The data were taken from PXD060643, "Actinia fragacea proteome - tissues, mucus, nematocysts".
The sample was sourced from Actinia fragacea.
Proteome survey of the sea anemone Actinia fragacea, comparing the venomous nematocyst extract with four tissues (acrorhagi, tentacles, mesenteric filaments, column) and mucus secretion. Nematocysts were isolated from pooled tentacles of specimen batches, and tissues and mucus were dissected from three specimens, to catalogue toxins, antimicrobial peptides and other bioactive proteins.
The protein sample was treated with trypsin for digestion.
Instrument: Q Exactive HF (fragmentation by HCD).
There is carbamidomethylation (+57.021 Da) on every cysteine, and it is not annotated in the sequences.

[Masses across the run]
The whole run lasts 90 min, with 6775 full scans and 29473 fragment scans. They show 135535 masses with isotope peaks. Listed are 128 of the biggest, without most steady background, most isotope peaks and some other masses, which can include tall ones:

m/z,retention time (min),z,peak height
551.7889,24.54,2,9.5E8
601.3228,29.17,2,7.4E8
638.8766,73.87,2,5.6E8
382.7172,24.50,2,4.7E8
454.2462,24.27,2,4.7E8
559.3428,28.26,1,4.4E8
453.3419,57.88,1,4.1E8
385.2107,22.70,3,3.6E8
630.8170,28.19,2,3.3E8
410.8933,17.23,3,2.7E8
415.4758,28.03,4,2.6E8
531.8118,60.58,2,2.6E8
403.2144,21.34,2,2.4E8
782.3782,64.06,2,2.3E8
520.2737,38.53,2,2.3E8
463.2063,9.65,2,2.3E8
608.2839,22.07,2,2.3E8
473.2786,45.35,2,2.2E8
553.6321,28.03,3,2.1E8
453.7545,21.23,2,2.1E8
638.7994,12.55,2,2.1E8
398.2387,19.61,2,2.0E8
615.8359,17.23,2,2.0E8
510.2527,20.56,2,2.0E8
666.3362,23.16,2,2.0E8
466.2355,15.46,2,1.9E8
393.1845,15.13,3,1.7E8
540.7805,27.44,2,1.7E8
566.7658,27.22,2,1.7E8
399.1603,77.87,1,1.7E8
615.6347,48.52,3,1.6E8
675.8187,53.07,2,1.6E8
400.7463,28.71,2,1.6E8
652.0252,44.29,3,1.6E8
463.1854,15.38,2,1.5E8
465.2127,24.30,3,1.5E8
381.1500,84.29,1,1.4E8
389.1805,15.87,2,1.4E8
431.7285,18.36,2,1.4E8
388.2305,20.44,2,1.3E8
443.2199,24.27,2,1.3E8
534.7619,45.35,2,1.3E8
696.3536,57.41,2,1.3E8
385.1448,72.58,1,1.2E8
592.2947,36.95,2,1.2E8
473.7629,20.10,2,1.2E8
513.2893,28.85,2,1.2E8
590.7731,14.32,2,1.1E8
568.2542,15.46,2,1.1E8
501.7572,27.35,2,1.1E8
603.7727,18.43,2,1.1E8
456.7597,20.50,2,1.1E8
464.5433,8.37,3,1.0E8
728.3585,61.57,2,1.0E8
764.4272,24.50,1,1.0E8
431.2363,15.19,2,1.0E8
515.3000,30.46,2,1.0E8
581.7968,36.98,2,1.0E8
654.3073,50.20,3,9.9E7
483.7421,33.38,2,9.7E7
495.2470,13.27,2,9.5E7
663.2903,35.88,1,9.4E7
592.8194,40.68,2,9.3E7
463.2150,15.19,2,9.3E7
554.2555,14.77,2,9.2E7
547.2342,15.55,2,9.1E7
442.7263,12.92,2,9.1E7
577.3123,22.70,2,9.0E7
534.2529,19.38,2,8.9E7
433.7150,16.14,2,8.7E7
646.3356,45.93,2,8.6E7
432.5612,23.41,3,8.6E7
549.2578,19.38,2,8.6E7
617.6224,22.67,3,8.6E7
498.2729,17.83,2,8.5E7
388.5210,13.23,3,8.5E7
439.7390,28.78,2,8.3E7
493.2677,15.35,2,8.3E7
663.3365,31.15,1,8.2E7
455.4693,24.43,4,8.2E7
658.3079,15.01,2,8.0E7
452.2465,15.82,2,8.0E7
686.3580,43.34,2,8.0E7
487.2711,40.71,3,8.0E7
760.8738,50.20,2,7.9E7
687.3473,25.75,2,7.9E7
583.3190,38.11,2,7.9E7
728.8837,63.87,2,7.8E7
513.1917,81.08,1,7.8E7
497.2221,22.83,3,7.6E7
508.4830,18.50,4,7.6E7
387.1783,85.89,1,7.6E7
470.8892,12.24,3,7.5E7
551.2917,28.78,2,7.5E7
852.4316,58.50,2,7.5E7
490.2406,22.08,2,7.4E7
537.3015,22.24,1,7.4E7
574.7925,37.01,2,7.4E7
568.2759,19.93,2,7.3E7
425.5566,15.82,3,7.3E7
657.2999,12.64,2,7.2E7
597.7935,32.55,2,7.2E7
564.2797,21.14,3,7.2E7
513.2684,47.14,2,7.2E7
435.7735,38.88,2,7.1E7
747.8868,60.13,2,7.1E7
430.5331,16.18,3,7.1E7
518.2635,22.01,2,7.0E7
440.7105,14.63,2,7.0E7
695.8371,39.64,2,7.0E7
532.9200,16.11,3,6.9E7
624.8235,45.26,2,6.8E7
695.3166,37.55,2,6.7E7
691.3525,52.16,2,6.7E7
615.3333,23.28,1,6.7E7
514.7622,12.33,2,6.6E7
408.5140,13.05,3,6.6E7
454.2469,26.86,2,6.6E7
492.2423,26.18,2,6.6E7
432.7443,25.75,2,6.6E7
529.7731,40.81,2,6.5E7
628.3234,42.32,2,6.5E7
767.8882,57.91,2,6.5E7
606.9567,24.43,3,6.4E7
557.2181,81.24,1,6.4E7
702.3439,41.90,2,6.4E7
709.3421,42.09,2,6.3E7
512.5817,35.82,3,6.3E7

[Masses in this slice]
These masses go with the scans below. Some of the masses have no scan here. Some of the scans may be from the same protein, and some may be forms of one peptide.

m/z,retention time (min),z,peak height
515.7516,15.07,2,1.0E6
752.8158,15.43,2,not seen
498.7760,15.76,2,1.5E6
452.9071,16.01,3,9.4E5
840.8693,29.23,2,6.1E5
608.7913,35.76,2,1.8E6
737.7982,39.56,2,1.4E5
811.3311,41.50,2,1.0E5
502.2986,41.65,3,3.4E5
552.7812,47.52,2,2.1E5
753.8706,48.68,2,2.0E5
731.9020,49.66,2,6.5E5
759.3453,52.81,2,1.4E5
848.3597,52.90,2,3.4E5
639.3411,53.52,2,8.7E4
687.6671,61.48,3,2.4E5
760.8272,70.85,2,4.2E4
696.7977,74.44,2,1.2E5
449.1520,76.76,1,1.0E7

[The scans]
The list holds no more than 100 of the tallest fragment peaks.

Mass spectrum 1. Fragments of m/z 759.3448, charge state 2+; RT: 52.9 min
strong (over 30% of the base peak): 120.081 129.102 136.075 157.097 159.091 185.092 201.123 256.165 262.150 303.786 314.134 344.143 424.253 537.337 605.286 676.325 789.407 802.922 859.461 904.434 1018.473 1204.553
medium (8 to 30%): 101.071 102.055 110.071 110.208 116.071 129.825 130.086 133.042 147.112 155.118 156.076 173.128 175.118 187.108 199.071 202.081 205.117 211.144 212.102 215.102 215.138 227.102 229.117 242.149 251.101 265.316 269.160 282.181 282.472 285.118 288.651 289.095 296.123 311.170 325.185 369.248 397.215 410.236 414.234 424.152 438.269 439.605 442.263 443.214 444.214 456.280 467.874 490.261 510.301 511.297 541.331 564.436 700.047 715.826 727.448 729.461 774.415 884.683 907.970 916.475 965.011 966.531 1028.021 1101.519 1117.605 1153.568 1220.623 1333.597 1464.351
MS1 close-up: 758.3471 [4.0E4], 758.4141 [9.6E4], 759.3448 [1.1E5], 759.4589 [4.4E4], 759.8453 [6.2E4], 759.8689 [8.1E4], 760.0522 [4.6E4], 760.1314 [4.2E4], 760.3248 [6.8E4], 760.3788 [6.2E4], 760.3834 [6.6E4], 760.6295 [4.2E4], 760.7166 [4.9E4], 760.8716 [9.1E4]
Assignments:
175.12,y1 +R
262.15,y2 +S
490.26,y4 +ID
605.29,y5 +D
676.33,y6 +A
789.41,y7 +L
904.43,y8 +D
1018.47,y9 +N
1204.55,y10 +W
1333.60,y11 +E
715.83,y12++ +P
185.09,b2 +SP
314.13,b3 +E
296.12,b3-H2O
157.10,a2
344.14,int DID
102.06,imm(E)
159.09,imm(W)
Top hit: SPEWNDLADIDSR
Estimated confidence: 0.99

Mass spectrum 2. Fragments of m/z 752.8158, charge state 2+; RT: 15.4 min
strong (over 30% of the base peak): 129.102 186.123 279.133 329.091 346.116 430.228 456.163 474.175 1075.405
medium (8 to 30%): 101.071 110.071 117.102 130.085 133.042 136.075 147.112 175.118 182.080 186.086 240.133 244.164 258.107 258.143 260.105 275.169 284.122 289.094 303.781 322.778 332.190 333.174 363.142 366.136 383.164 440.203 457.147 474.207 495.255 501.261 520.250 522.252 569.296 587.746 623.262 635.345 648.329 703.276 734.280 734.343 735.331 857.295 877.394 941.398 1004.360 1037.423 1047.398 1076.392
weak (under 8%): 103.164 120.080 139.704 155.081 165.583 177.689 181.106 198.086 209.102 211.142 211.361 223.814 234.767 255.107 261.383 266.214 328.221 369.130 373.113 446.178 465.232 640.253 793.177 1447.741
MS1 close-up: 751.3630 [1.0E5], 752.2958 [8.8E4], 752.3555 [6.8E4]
Assignments:
147.11,y1 +K
333.17,y3 +GE
430.23,y4 +P
501.26,y5 +A
648.33,y6 +F
877.39,y9 +GGD
1037.42,y10 +C
587.75,y11++ +H
623.26,y12++ +A
703.28,y13++ +C
260.11,b2 +VC
857.30,b8
1004.36,b9 +F
1075.41,b10 +A
129.10,y1-H2O
130.09,y1-NH3
258.14,y2-H2O
1047.40,a10
284.12,int PGE
369.13,int CAH
110.07,imm(H)
120.08,imm(F)
133.04,imm(C(cam))
Top hit: VCAHCGGDFAPGEK
Estimated confidence: 0.99

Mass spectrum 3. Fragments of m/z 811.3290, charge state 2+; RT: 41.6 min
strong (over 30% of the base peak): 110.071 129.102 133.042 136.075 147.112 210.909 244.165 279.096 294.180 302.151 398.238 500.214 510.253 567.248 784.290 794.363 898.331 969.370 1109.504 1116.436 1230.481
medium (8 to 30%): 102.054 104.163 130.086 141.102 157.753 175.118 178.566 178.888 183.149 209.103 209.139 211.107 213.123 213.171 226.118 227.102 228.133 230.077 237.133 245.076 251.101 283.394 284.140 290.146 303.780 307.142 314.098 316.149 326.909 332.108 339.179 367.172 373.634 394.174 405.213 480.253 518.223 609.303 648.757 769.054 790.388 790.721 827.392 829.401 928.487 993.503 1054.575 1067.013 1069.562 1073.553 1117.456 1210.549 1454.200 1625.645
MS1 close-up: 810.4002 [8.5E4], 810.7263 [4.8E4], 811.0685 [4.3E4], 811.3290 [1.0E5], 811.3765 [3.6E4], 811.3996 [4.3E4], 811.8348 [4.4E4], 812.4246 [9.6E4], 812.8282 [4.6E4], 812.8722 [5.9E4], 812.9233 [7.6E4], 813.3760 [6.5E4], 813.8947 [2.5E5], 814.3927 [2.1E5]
Assignments:
147.11,y1 +K
307.14,y2 +C
394.17,y3 +S
784.29,y6 +TCE
898.33,y7 +N
969.37,y8 +A
1116.44,y9 +F
1230.48,y10 +N
279.10,b2 +YD
129.10,y1-H2O
130.09,y1-NH3
251.10,a2
102.05,imm(E)
133.04,imm(C(cam))
136.08,imm(Y)
Top hit: YDLNFANTCESCK
Estimated confidence: 0.99

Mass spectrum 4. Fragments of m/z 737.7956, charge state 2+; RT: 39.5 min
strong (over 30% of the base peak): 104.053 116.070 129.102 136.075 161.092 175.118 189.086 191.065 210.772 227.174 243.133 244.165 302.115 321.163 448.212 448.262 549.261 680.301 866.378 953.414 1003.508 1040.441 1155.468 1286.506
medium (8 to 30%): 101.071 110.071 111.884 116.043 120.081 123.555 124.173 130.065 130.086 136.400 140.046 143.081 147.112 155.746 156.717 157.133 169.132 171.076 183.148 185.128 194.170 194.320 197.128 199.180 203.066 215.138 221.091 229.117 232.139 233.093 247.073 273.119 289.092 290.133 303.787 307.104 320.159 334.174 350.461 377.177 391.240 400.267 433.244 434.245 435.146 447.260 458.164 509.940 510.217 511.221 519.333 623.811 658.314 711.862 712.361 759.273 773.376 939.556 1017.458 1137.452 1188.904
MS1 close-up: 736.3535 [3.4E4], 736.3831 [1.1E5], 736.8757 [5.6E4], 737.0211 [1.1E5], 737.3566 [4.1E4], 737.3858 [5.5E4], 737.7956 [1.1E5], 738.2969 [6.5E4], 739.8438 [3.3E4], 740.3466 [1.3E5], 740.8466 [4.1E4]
Assignments:
175.12,y1 +R
377.18,y3 +SD
448.21,y4 +A
549.26,y5 +T
680.30,y6 +M
866.38,y7 +W
953.41,y8 +S
1040.44,y9 +S
1155.47,y10 +D
1286.51,y11 +M
189.09,b2 +ST
273.12,y2-NH3
1137.45,y10-H2O
171.08,b2-H2O
302.12,b3-H2O
161.09,a2
203.07,int DS
233.09,int TM
247.07,int MD
104.05,imm(M)
Top hit: STMDSSWMTASDR
Estimated confidence: 0.99

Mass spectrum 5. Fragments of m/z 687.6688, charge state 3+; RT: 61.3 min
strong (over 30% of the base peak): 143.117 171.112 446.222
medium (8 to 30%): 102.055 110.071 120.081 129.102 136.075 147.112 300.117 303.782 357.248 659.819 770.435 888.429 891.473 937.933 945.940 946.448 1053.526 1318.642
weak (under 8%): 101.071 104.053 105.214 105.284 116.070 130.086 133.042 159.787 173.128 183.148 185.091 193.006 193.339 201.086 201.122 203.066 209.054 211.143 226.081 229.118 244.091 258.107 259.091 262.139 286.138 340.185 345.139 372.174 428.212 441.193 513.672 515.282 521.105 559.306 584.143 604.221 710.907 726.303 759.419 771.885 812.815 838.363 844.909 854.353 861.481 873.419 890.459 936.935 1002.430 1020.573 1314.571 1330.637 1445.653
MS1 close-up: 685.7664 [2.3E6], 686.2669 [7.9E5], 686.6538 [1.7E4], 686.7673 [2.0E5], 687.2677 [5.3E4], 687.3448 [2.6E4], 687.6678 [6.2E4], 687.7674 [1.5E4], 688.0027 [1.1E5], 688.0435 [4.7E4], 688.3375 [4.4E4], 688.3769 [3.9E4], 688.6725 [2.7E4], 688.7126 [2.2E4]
Assignments: none
Top hit: no confident match

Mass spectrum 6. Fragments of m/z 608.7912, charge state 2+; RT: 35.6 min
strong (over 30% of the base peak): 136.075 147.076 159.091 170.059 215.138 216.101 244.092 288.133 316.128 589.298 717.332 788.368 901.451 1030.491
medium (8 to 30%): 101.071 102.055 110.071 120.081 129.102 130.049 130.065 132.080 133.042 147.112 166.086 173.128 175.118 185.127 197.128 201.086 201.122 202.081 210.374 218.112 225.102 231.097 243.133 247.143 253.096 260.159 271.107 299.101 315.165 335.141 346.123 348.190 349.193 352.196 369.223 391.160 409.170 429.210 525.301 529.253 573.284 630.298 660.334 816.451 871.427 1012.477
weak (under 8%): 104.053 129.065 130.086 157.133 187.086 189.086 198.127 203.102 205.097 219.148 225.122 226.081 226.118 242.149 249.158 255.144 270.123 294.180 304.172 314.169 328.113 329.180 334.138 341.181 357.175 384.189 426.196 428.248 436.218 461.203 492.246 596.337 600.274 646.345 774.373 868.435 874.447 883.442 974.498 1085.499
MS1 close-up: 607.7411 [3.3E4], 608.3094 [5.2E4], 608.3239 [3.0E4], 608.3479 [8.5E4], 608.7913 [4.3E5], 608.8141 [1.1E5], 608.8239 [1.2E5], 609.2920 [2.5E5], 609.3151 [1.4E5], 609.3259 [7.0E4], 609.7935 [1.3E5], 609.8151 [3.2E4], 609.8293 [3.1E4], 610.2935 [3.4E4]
Assignments:
175.12,y1 +R
369.22,y3 +PP
529.25,y4 +C
630.30,y5 +T
717.33,y6 +S
788.37,y7 +A
901.45,y8 +I
1030.49,y9 +E
316.13,b2 +WE
429.21,b3 +I
255.14,y2-NH3
352.20,y3-NH3
883.44,y8-H2O
1012.48,y9-H2O
288.13,a2
600.27,precursor-NH3++
314.17,int EIA
102.06,imm(E)
133.04,imm(C(cam))
159.09,imm(W)
Top hit: WEIASTCPPR
Estimated confidence: 0.99

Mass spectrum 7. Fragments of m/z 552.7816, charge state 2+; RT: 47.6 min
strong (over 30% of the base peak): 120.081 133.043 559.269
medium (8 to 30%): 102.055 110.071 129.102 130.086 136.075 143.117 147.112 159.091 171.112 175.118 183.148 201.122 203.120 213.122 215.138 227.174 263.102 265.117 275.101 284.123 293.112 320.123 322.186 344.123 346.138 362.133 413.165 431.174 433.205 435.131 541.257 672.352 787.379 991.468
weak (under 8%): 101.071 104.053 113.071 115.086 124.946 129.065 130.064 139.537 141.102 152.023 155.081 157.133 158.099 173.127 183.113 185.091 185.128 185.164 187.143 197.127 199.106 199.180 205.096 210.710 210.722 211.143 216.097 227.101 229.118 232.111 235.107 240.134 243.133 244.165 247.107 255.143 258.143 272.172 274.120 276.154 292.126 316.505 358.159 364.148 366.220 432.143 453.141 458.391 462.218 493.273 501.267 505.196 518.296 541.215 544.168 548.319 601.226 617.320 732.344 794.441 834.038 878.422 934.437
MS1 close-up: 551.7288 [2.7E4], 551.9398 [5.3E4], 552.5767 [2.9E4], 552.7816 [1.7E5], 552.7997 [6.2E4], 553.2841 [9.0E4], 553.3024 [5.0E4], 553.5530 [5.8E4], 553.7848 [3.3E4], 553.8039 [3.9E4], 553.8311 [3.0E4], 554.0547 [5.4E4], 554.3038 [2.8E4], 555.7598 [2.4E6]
Assignments:
147.11,y1 +K
276.15,y2 +E
462.22,y4 +GE
559.27,y5 +P
672.35,y6 +I
787.38,y7 +D
991.47,y9 +GF
171.11,b2 +LG
433.21,b4 +FD
129.10,y1-H2O
130.09,y1-NH3
258.14,y2-H2O
541.26,y5-H2O
143.12,a2
284.12,int PGE
320.12,int GFD
413.17,int PGEE
102.06,imm(E)
120.08,imm(F)
Top hit: LGFDIPGEEK
Estimated confidence: 0.99

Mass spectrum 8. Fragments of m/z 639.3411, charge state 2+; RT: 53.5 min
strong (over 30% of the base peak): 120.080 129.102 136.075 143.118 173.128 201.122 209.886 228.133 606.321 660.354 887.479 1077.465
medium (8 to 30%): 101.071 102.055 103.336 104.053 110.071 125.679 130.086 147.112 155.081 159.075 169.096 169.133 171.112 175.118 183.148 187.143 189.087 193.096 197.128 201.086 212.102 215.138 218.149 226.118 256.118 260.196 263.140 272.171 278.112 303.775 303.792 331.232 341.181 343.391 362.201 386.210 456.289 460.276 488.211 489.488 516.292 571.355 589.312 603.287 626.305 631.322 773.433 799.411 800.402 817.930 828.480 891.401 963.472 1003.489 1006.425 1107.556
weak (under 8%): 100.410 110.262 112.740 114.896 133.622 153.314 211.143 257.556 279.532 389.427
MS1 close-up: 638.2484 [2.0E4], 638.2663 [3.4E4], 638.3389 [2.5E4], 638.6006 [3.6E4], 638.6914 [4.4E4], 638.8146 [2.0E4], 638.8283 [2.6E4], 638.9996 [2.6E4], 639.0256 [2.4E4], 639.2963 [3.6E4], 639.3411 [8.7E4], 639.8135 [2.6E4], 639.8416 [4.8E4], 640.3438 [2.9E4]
Assignments:
147.11,y1 +K
218.15,y2 +A
331.23,y3 +L
460.28,y4 +E
589.31,y5 +E
660.35,y6 +A
773.43,y7 +I
887.48,y8 +N
1107.56,y10 +GY
171.11,b2 +GL
228.13,b3 +G
129.10,y1-H2O
130.09,y1-NH3
201.12,y2-NH3
488.21,b5-NH3
143.12,a2
102.06,imm(E)
136.08,imm(Y)
Top hit: GLGYNIAEELAK
Estimated confidence: 0.99

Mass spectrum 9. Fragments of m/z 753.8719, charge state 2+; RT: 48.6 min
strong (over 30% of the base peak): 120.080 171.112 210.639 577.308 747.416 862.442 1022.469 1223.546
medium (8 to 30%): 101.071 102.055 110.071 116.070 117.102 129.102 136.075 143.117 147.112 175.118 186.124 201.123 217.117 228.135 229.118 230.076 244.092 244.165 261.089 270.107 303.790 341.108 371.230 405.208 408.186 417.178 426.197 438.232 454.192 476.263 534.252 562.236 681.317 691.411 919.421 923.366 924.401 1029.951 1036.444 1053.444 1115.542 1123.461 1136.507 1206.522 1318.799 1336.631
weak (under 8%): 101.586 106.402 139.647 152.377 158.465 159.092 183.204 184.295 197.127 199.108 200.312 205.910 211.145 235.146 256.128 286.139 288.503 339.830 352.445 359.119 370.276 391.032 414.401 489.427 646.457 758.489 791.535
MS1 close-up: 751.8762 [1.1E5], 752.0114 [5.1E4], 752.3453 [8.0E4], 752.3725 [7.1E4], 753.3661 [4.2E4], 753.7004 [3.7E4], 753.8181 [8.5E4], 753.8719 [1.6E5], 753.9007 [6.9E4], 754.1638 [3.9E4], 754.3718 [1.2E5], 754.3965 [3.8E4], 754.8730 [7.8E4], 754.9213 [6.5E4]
Assignments:
175.12,y1 +R
476.26,y4 +GMI
577.31,y5 +T
747.42,y7 +GL
862.44,y8 +D
1022.47,y9 +C
1136.51,y10 +N
1223.55,y11 +S
1336.63,y12 +I
171.11,b2 +VA
371.23,b4 +IS
1206.52,y11-NH3
143.12,a2
286.14,int DGL
Top hit: VAISNCDGLTGMIR
Estimated confidence: 0.99

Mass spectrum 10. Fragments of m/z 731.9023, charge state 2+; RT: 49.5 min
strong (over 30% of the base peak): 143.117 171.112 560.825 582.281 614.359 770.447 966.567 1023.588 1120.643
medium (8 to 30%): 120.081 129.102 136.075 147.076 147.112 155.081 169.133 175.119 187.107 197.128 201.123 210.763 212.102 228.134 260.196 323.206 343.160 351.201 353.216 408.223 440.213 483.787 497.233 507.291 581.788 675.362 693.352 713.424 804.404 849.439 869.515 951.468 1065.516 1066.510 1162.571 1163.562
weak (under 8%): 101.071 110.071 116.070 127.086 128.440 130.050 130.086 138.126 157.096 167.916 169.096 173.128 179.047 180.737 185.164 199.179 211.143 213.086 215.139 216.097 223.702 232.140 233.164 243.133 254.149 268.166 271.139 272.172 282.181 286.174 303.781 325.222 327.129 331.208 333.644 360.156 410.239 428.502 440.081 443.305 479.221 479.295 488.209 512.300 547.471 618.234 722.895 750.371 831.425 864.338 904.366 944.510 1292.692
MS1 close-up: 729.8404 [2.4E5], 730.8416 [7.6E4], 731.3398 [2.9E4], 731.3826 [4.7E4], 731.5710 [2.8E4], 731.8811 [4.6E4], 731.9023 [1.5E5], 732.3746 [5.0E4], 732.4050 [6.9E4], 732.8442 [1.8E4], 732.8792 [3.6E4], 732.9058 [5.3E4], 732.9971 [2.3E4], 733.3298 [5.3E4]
Assignments:
175.12,y1 +R
232.14,y2 +G
331.21,y3 +V
614.36,y6 +P[Oxidation]GI
713.42,y7 +V
770.45,y8 +G
869.52,y9 +V
966.57,y10 +P
483.79,y10++
1023.59,y11 +G
512.30,y11++
1120.64,y12 +P
560.83,y12++
1292.69,y14 +GD
171.11,b2 +GI
228.13,b3 +G
343.16,b4 +D
440.21,b5 +P
497.23,b6 +G
693.35,b8 +PV
750.37,b9 +G
849.44,b10 +V
479.22,b6-H2O
831.43,b10-H2O
143.12,a2
722.90,precursor-H2O++
127.09,int PG-CO
129.10,int VG-CO
155.08,int PG
157.10,int VG
169.13,int PV-CO
197.13,int PV
213.09,int DP
254.15,int GPV
327.13,int GDPG
351.20,int PGPV
353.22,int PVGV
408.22,int PGPVG
507.29,int PGPVGV
Top hit: GIGDPGPVGVP[Oxidation]GIVGR
Estimated confidence: 0.70
Other contenders: none of these (0.30)

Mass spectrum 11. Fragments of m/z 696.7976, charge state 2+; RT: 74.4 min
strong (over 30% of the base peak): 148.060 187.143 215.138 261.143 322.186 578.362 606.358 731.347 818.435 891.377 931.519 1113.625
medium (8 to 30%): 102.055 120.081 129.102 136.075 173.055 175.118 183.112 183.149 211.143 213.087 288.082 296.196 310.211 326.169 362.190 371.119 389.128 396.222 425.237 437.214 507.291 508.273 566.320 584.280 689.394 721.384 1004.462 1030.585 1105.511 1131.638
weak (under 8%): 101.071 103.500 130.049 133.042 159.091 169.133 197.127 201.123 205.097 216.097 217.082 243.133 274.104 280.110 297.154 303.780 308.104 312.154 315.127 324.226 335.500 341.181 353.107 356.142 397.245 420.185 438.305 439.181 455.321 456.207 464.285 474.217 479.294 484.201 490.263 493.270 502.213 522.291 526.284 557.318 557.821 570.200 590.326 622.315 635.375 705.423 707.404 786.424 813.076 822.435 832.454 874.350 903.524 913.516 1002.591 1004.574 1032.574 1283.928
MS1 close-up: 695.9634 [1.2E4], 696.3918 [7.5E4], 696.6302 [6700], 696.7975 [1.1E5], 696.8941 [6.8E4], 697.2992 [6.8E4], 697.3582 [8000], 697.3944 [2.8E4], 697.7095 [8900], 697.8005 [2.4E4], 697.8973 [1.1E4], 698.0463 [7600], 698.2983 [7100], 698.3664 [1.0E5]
Assignments:
175.12,y1 +R
322.19,y2 +F
437.21,y3 +D
584.28,y4 +F
731.35,y5 +F
891.38,y6 +C
1004.46,y7 +L
1105.51,y8 +T
173.06,b2 +DG
288.08,b3 +D
389.13,b4 +T
502.21,b5 +L
420.19,y3-NH3
874.35,y6-NH3
371.12,b4-H2O
484.20,b5-H2O
474.22,a5
274.10,int GDT
570.20,int CFFD
120.08,imm(F)
133.04,imm(C(cam))
Top hit: DGDTLCFFDFR
Estimated confidence: 0.99

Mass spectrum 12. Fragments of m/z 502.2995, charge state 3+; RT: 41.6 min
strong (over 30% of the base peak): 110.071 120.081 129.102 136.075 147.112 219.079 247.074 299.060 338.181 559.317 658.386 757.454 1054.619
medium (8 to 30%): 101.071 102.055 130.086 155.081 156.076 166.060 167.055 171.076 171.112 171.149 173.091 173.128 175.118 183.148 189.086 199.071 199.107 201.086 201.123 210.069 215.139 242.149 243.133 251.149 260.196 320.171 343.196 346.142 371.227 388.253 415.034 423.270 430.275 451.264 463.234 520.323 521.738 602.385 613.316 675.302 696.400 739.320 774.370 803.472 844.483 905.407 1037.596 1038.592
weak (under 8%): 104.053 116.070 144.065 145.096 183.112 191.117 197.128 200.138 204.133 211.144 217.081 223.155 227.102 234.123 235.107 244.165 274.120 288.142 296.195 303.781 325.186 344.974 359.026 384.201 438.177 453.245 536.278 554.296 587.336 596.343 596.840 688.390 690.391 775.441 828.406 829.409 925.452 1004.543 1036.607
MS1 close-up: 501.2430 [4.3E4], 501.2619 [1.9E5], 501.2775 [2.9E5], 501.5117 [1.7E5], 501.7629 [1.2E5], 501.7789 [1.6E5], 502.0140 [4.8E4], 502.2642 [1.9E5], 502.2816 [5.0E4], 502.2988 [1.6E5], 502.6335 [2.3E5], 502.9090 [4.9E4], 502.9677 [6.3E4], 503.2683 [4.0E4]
Assignments:
147.11,y1 +K
260.20,y2 +L
388.25,y3 +Q
602.39,y5 +TI
844.48,y7 +NQ
1054.62,y9 +PI
596.34,y10++ +H
696.40,y12++ +SL
201.12,b2 +IS
451.26,b4 +LH
775.44,b7 +PIN
1004.54,b9 +QT
559.32,b10++ +I
129.10,y1-H2O
130.09,y1-NH3
371.23,y3-NH3
1036.61,y9-H2O
1037.60,y9-NH3
587.34,y10-H2O++
183.11,b2-H2O
296.20,b3-H2O
173.13,a2
423.27,a4
320.17,int SLH-H2O
325.19,int PIN
338.18,int SLH
343.20,int QTI
453.25,int PINQ
101.07,imm(Q)
110.07,imm(H)
596.84,y10++ isotope
1038.59,y9-NH3 isotope
Top hit: ISLHPINQTIQLK
Estimated confidence: 0.99

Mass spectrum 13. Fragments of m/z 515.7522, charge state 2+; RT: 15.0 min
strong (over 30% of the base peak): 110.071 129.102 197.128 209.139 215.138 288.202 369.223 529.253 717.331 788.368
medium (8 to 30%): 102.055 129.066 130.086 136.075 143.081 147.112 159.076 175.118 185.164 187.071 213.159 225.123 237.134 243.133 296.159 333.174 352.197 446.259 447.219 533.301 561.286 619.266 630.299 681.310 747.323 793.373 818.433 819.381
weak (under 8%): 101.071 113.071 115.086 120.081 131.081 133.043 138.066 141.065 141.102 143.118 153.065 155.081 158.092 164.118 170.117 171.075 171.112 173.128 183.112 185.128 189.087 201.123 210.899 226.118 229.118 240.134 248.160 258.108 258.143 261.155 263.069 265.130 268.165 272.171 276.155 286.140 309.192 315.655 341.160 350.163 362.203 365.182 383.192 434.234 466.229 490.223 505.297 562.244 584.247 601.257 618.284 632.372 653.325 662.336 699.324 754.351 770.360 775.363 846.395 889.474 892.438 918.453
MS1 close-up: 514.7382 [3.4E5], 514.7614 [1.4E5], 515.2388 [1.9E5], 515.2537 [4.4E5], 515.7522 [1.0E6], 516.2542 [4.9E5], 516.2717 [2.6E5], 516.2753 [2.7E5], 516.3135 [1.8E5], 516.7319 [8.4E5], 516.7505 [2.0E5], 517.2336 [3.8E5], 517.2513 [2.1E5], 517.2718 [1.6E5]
Against scan 6, the neutral mass is about 186.08 Da lighter. Shared peaks include scan 6's y1, y3, y4, y5, y6 and y7. Shifted by that mass: that scan's b3 to 243.13 (b2 here).
Assignments:
175.12,y1 +R
272.17,y2 +P
369.22,y3 +P
529.25,y4 +C
265.13,y4++
630.30,y5 +T
315.66,y5++
717.33,y6 +S
788.37,y7 +A
243.13,b2 +EI
158.09,y1-NH3
352.20,y3-NH3
699.32,y6-H2O
350.16,y6-H2O++
770.36,y7-H2O
225.12,b2-H2O
296.16,b3-H2O
383.19,b4-H2O
102.06,a1
215.14,a2
133.04,imm(C(cam))
Top hit: EIASTCPPR
Estimated confidence: 0.99

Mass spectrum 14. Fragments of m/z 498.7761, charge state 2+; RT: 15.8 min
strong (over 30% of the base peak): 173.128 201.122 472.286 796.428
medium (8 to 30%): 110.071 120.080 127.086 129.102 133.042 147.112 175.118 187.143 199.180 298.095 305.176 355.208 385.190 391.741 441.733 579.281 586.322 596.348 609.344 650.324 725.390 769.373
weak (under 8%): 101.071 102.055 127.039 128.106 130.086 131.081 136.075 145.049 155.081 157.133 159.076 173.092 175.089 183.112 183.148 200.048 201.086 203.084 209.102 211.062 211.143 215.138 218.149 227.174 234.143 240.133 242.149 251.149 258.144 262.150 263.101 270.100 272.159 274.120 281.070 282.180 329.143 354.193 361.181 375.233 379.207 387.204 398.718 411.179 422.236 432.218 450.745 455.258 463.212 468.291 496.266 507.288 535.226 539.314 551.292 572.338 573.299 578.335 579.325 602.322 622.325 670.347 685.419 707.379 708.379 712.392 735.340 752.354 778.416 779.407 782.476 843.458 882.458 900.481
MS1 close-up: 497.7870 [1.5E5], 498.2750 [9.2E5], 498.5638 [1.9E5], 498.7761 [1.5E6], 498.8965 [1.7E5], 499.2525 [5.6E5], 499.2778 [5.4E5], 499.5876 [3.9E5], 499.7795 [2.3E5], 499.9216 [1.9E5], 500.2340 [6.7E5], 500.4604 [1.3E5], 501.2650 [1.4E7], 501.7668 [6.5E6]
Assignments:
147.11,y1 +K
218.15,y2 +A
355.21,y3 +H
468.29,y4 +L
596.35,y5 +Q
725.39,y6 +E
796.43,y7 +A
398.72,y7++
455.26,y8++ +L
201.12,b2 +SL
272.16,b3 +A
779.41,b7
129.10,y1-H2O
130.09,y1-NH3
579.33,y5-NH3
707.38,y6-H2O
354.19,y6-H2O++
778.42,y7-H2O
183.11,b2-H2O
173.13,a2
329.14,int AEQ
379.21,int QLH
101.07,imm(Q)
102.06,imm(E)
110.07,imm(H)
Top hit: SLAEQLHAK
Estimated confidence: 0.99

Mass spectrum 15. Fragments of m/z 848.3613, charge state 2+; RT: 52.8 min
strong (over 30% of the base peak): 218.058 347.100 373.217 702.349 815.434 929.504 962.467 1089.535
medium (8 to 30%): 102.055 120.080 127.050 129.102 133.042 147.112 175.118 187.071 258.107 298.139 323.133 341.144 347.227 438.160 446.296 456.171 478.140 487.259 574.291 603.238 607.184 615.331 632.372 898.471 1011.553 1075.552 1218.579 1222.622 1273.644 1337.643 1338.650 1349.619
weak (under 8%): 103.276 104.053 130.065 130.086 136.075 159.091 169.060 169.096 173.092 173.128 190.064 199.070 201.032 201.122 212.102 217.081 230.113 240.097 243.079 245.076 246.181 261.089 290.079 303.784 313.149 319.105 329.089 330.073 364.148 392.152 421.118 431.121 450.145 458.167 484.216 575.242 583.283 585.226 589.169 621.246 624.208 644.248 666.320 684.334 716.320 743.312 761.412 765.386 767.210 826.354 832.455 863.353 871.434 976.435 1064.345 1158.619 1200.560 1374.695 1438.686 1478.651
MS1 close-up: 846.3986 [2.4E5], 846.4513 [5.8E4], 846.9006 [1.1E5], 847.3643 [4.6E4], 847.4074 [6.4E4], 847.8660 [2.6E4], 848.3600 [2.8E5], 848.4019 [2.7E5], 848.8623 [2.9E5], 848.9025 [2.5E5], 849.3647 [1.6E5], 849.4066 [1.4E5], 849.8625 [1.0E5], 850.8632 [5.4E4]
Assignments:
147.11,y1 +K
246.18,y2 +V
347.23,y3 +T
446.30,y4 +V
632.37,y5 +W
761.41,y6 +E
832.46,y7 +A
929.50,y8 +P
1089.54,y9 +C
1218.58,y10 +E
1349.62,y11 +M
1478.65,y12 +E
218.06,b2 +CG
347.10,b3 +E
478.14,b4 +M
607.18,b5 +E
767.21,b6 +C
1064.35,b9 +PAE
129.10,y1-H2O
130.09,y1-NH3
815.43,y7-NH3
1200.56,y10-H2O
329.09,b3-H2O
589.17,b5-H2O
133.04,a1
190.06,a2
319.11,a3
450.15,a4
169.06,int GE-H2O
169.10,int PA
173.13,int VT-CO
187.07,int GE
201.12,int VT
243.08,int EM-H2O
261.09,int EM
290.08,int EC
298.14,int PAE
421.12,int MEC
458.17,int ECPA
484.22,int PAEW
583.28,int PAEWV
684.33,int PAEWVT
102.06,imm(E)
104.05,imm(M)
159.09,imm(W)
Top hit: CGEMECPAEWVTVK
Estimated confidence: 0.99

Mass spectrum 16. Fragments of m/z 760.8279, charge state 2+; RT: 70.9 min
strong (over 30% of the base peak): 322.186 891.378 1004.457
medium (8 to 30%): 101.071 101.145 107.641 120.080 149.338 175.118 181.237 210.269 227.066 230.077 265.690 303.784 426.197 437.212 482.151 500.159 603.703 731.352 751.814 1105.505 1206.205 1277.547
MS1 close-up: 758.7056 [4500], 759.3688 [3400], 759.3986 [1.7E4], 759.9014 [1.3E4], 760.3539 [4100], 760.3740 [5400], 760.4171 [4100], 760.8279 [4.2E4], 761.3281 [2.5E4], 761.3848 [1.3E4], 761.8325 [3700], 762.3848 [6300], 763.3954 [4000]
Compared with scan 11, the neutral mass is about 128.06 Da heavier. Recurring here: that scan's y1, y2, y3, y5, y6, y7 and y8.
Assignments:
175.12,y1 +R
322.19,y2 +F
437.21,y3 +D
731.35,y5 +FF
891.38,y6 +C
1004.46,y7 +L
1105.51,y8 +T
1277.55,y10 +GD
227.07,b2-NH3
500.16,b5-NH3
101.07,a1
751.81,precursor-H2O++
120.08,imm(F)
Top hit: QDGDTLCFFDFR
Estimated confidence: 0.99

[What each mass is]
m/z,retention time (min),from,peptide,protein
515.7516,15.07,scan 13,EIASTCPPR,IgLON family member 5-like (A0A6P8H8H7)
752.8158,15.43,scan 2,VCAHCGGDFAPGEK,Testin-like (A0A6P8IHD7)
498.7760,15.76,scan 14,SLAEQLHAK,Collagen alpha-1(IV) chain-like (A0A6P8IXE8)
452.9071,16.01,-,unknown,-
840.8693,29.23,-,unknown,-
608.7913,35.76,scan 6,WEIASTCPPR,IgLON family member 5-like (A0A6P8H8H7)
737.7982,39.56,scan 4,STMDSSWMTASDR,Enhancer of mRNA-decapping protein 4-like isoform X1 (A0A6P8H813)
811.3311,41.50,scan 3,YDLNFANTCESCK,Testin-like (A0A6P8IHD7)
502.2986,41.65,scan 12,ISLHPINQTIQLK,Enhancer of mRNA-decapping protein 4-like isoform X1 (A0A6P8H813)
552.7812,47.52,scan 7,LGFDIPGEEK,FGFR1 oncogene partner-like isoform X1 (A0A6P8HZI7)
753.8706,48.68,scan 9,VAISNCDGLTGMIR,A disintegrin and metalloproteinase with thrombospondin motifs 16-like (A0A6P8J221)
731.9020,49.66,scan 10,GIGDPGPVGVP[Oxidation]GIVGR (uncertain),"Collagen alpha-1(IV) chain-like (A0A6P8IXE8), if the peptide is right"
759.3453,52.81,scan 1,SPEWNDLADIDSR,FGFR1 oncogene partner-like isoform X1 (A0A6P8HZI7)
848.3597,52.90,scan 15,CGEMECPAEWVTVK,A disintegrin and metalloproteinase with thrombospondin motifs 16-like (A0A6P8J221)
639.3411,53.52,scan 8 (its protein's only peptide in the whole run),GLGYNIAEELAK,Uncharacterized protein LOC116305597 (A0A6P8IWC7) (rests on one peptide)
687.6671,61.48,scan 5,unknown,-
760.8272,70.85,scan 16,QDGDTLCFFDFR,"2,3-bisphosphoglycerate-independent phosphoglycerate mutase (A0A6P8IKM3)"
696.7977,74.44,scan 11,DGDTLCFFDFR,"2,3-bisphosphoglycerate-independent phosphoglycerate mutase (A0A6P8IKM3)"
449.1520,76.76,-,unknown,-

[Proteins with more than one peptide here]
- Scans 1 and 7: 2 peptides of FGFR1 oncogene partner-like isoform X1 (LOC116294593, A0A6P8HZI7, Actinia tenebrosa). These scans cover residues 342-354 and 358-367 of its 440 residues.
- Scans 2 and 3: 2 peptides of Testin-like (LOC116301241, A0A6P8IHD7, Actinia tenebrosa). These scans cover residues 310-322 and 378-391 of its 553 residues.
- Scans 4 and 12: 2 peptides of Enhancer of mRNA-decapping protein 4-like isoform X1 (LOC116289775, A0A6P8H813, Actinia tenebrosa). These scans cover residues 89-101 and 826-838 of its 1347 residues.
- Scans 6 and 13: 2 peptides of IgLON family member 5-like (LOC116289939, A0A6P8H8H7, Actinia tenebrosa). These scans cover residues 67-76 of its 278 residues.
- Scans 9 and 15: 2 peptides of A disintegrin and metalloproteinase with thrombospondin motifs 16-like (LOC116307800, A0A6P8J221, Actinia tenebrosa). These scans cover residues 171-184 and 990-1003 of its 1059 residues.
- Scans 11 and 16: 2 peptides of 2,3-bisphosphoglycerate-independent phosphoglycerate mutase (LOC116302246, A0A6P8IKM3, Actinia tenebrosa). These scans cover residues 255-266 of its 515 residues.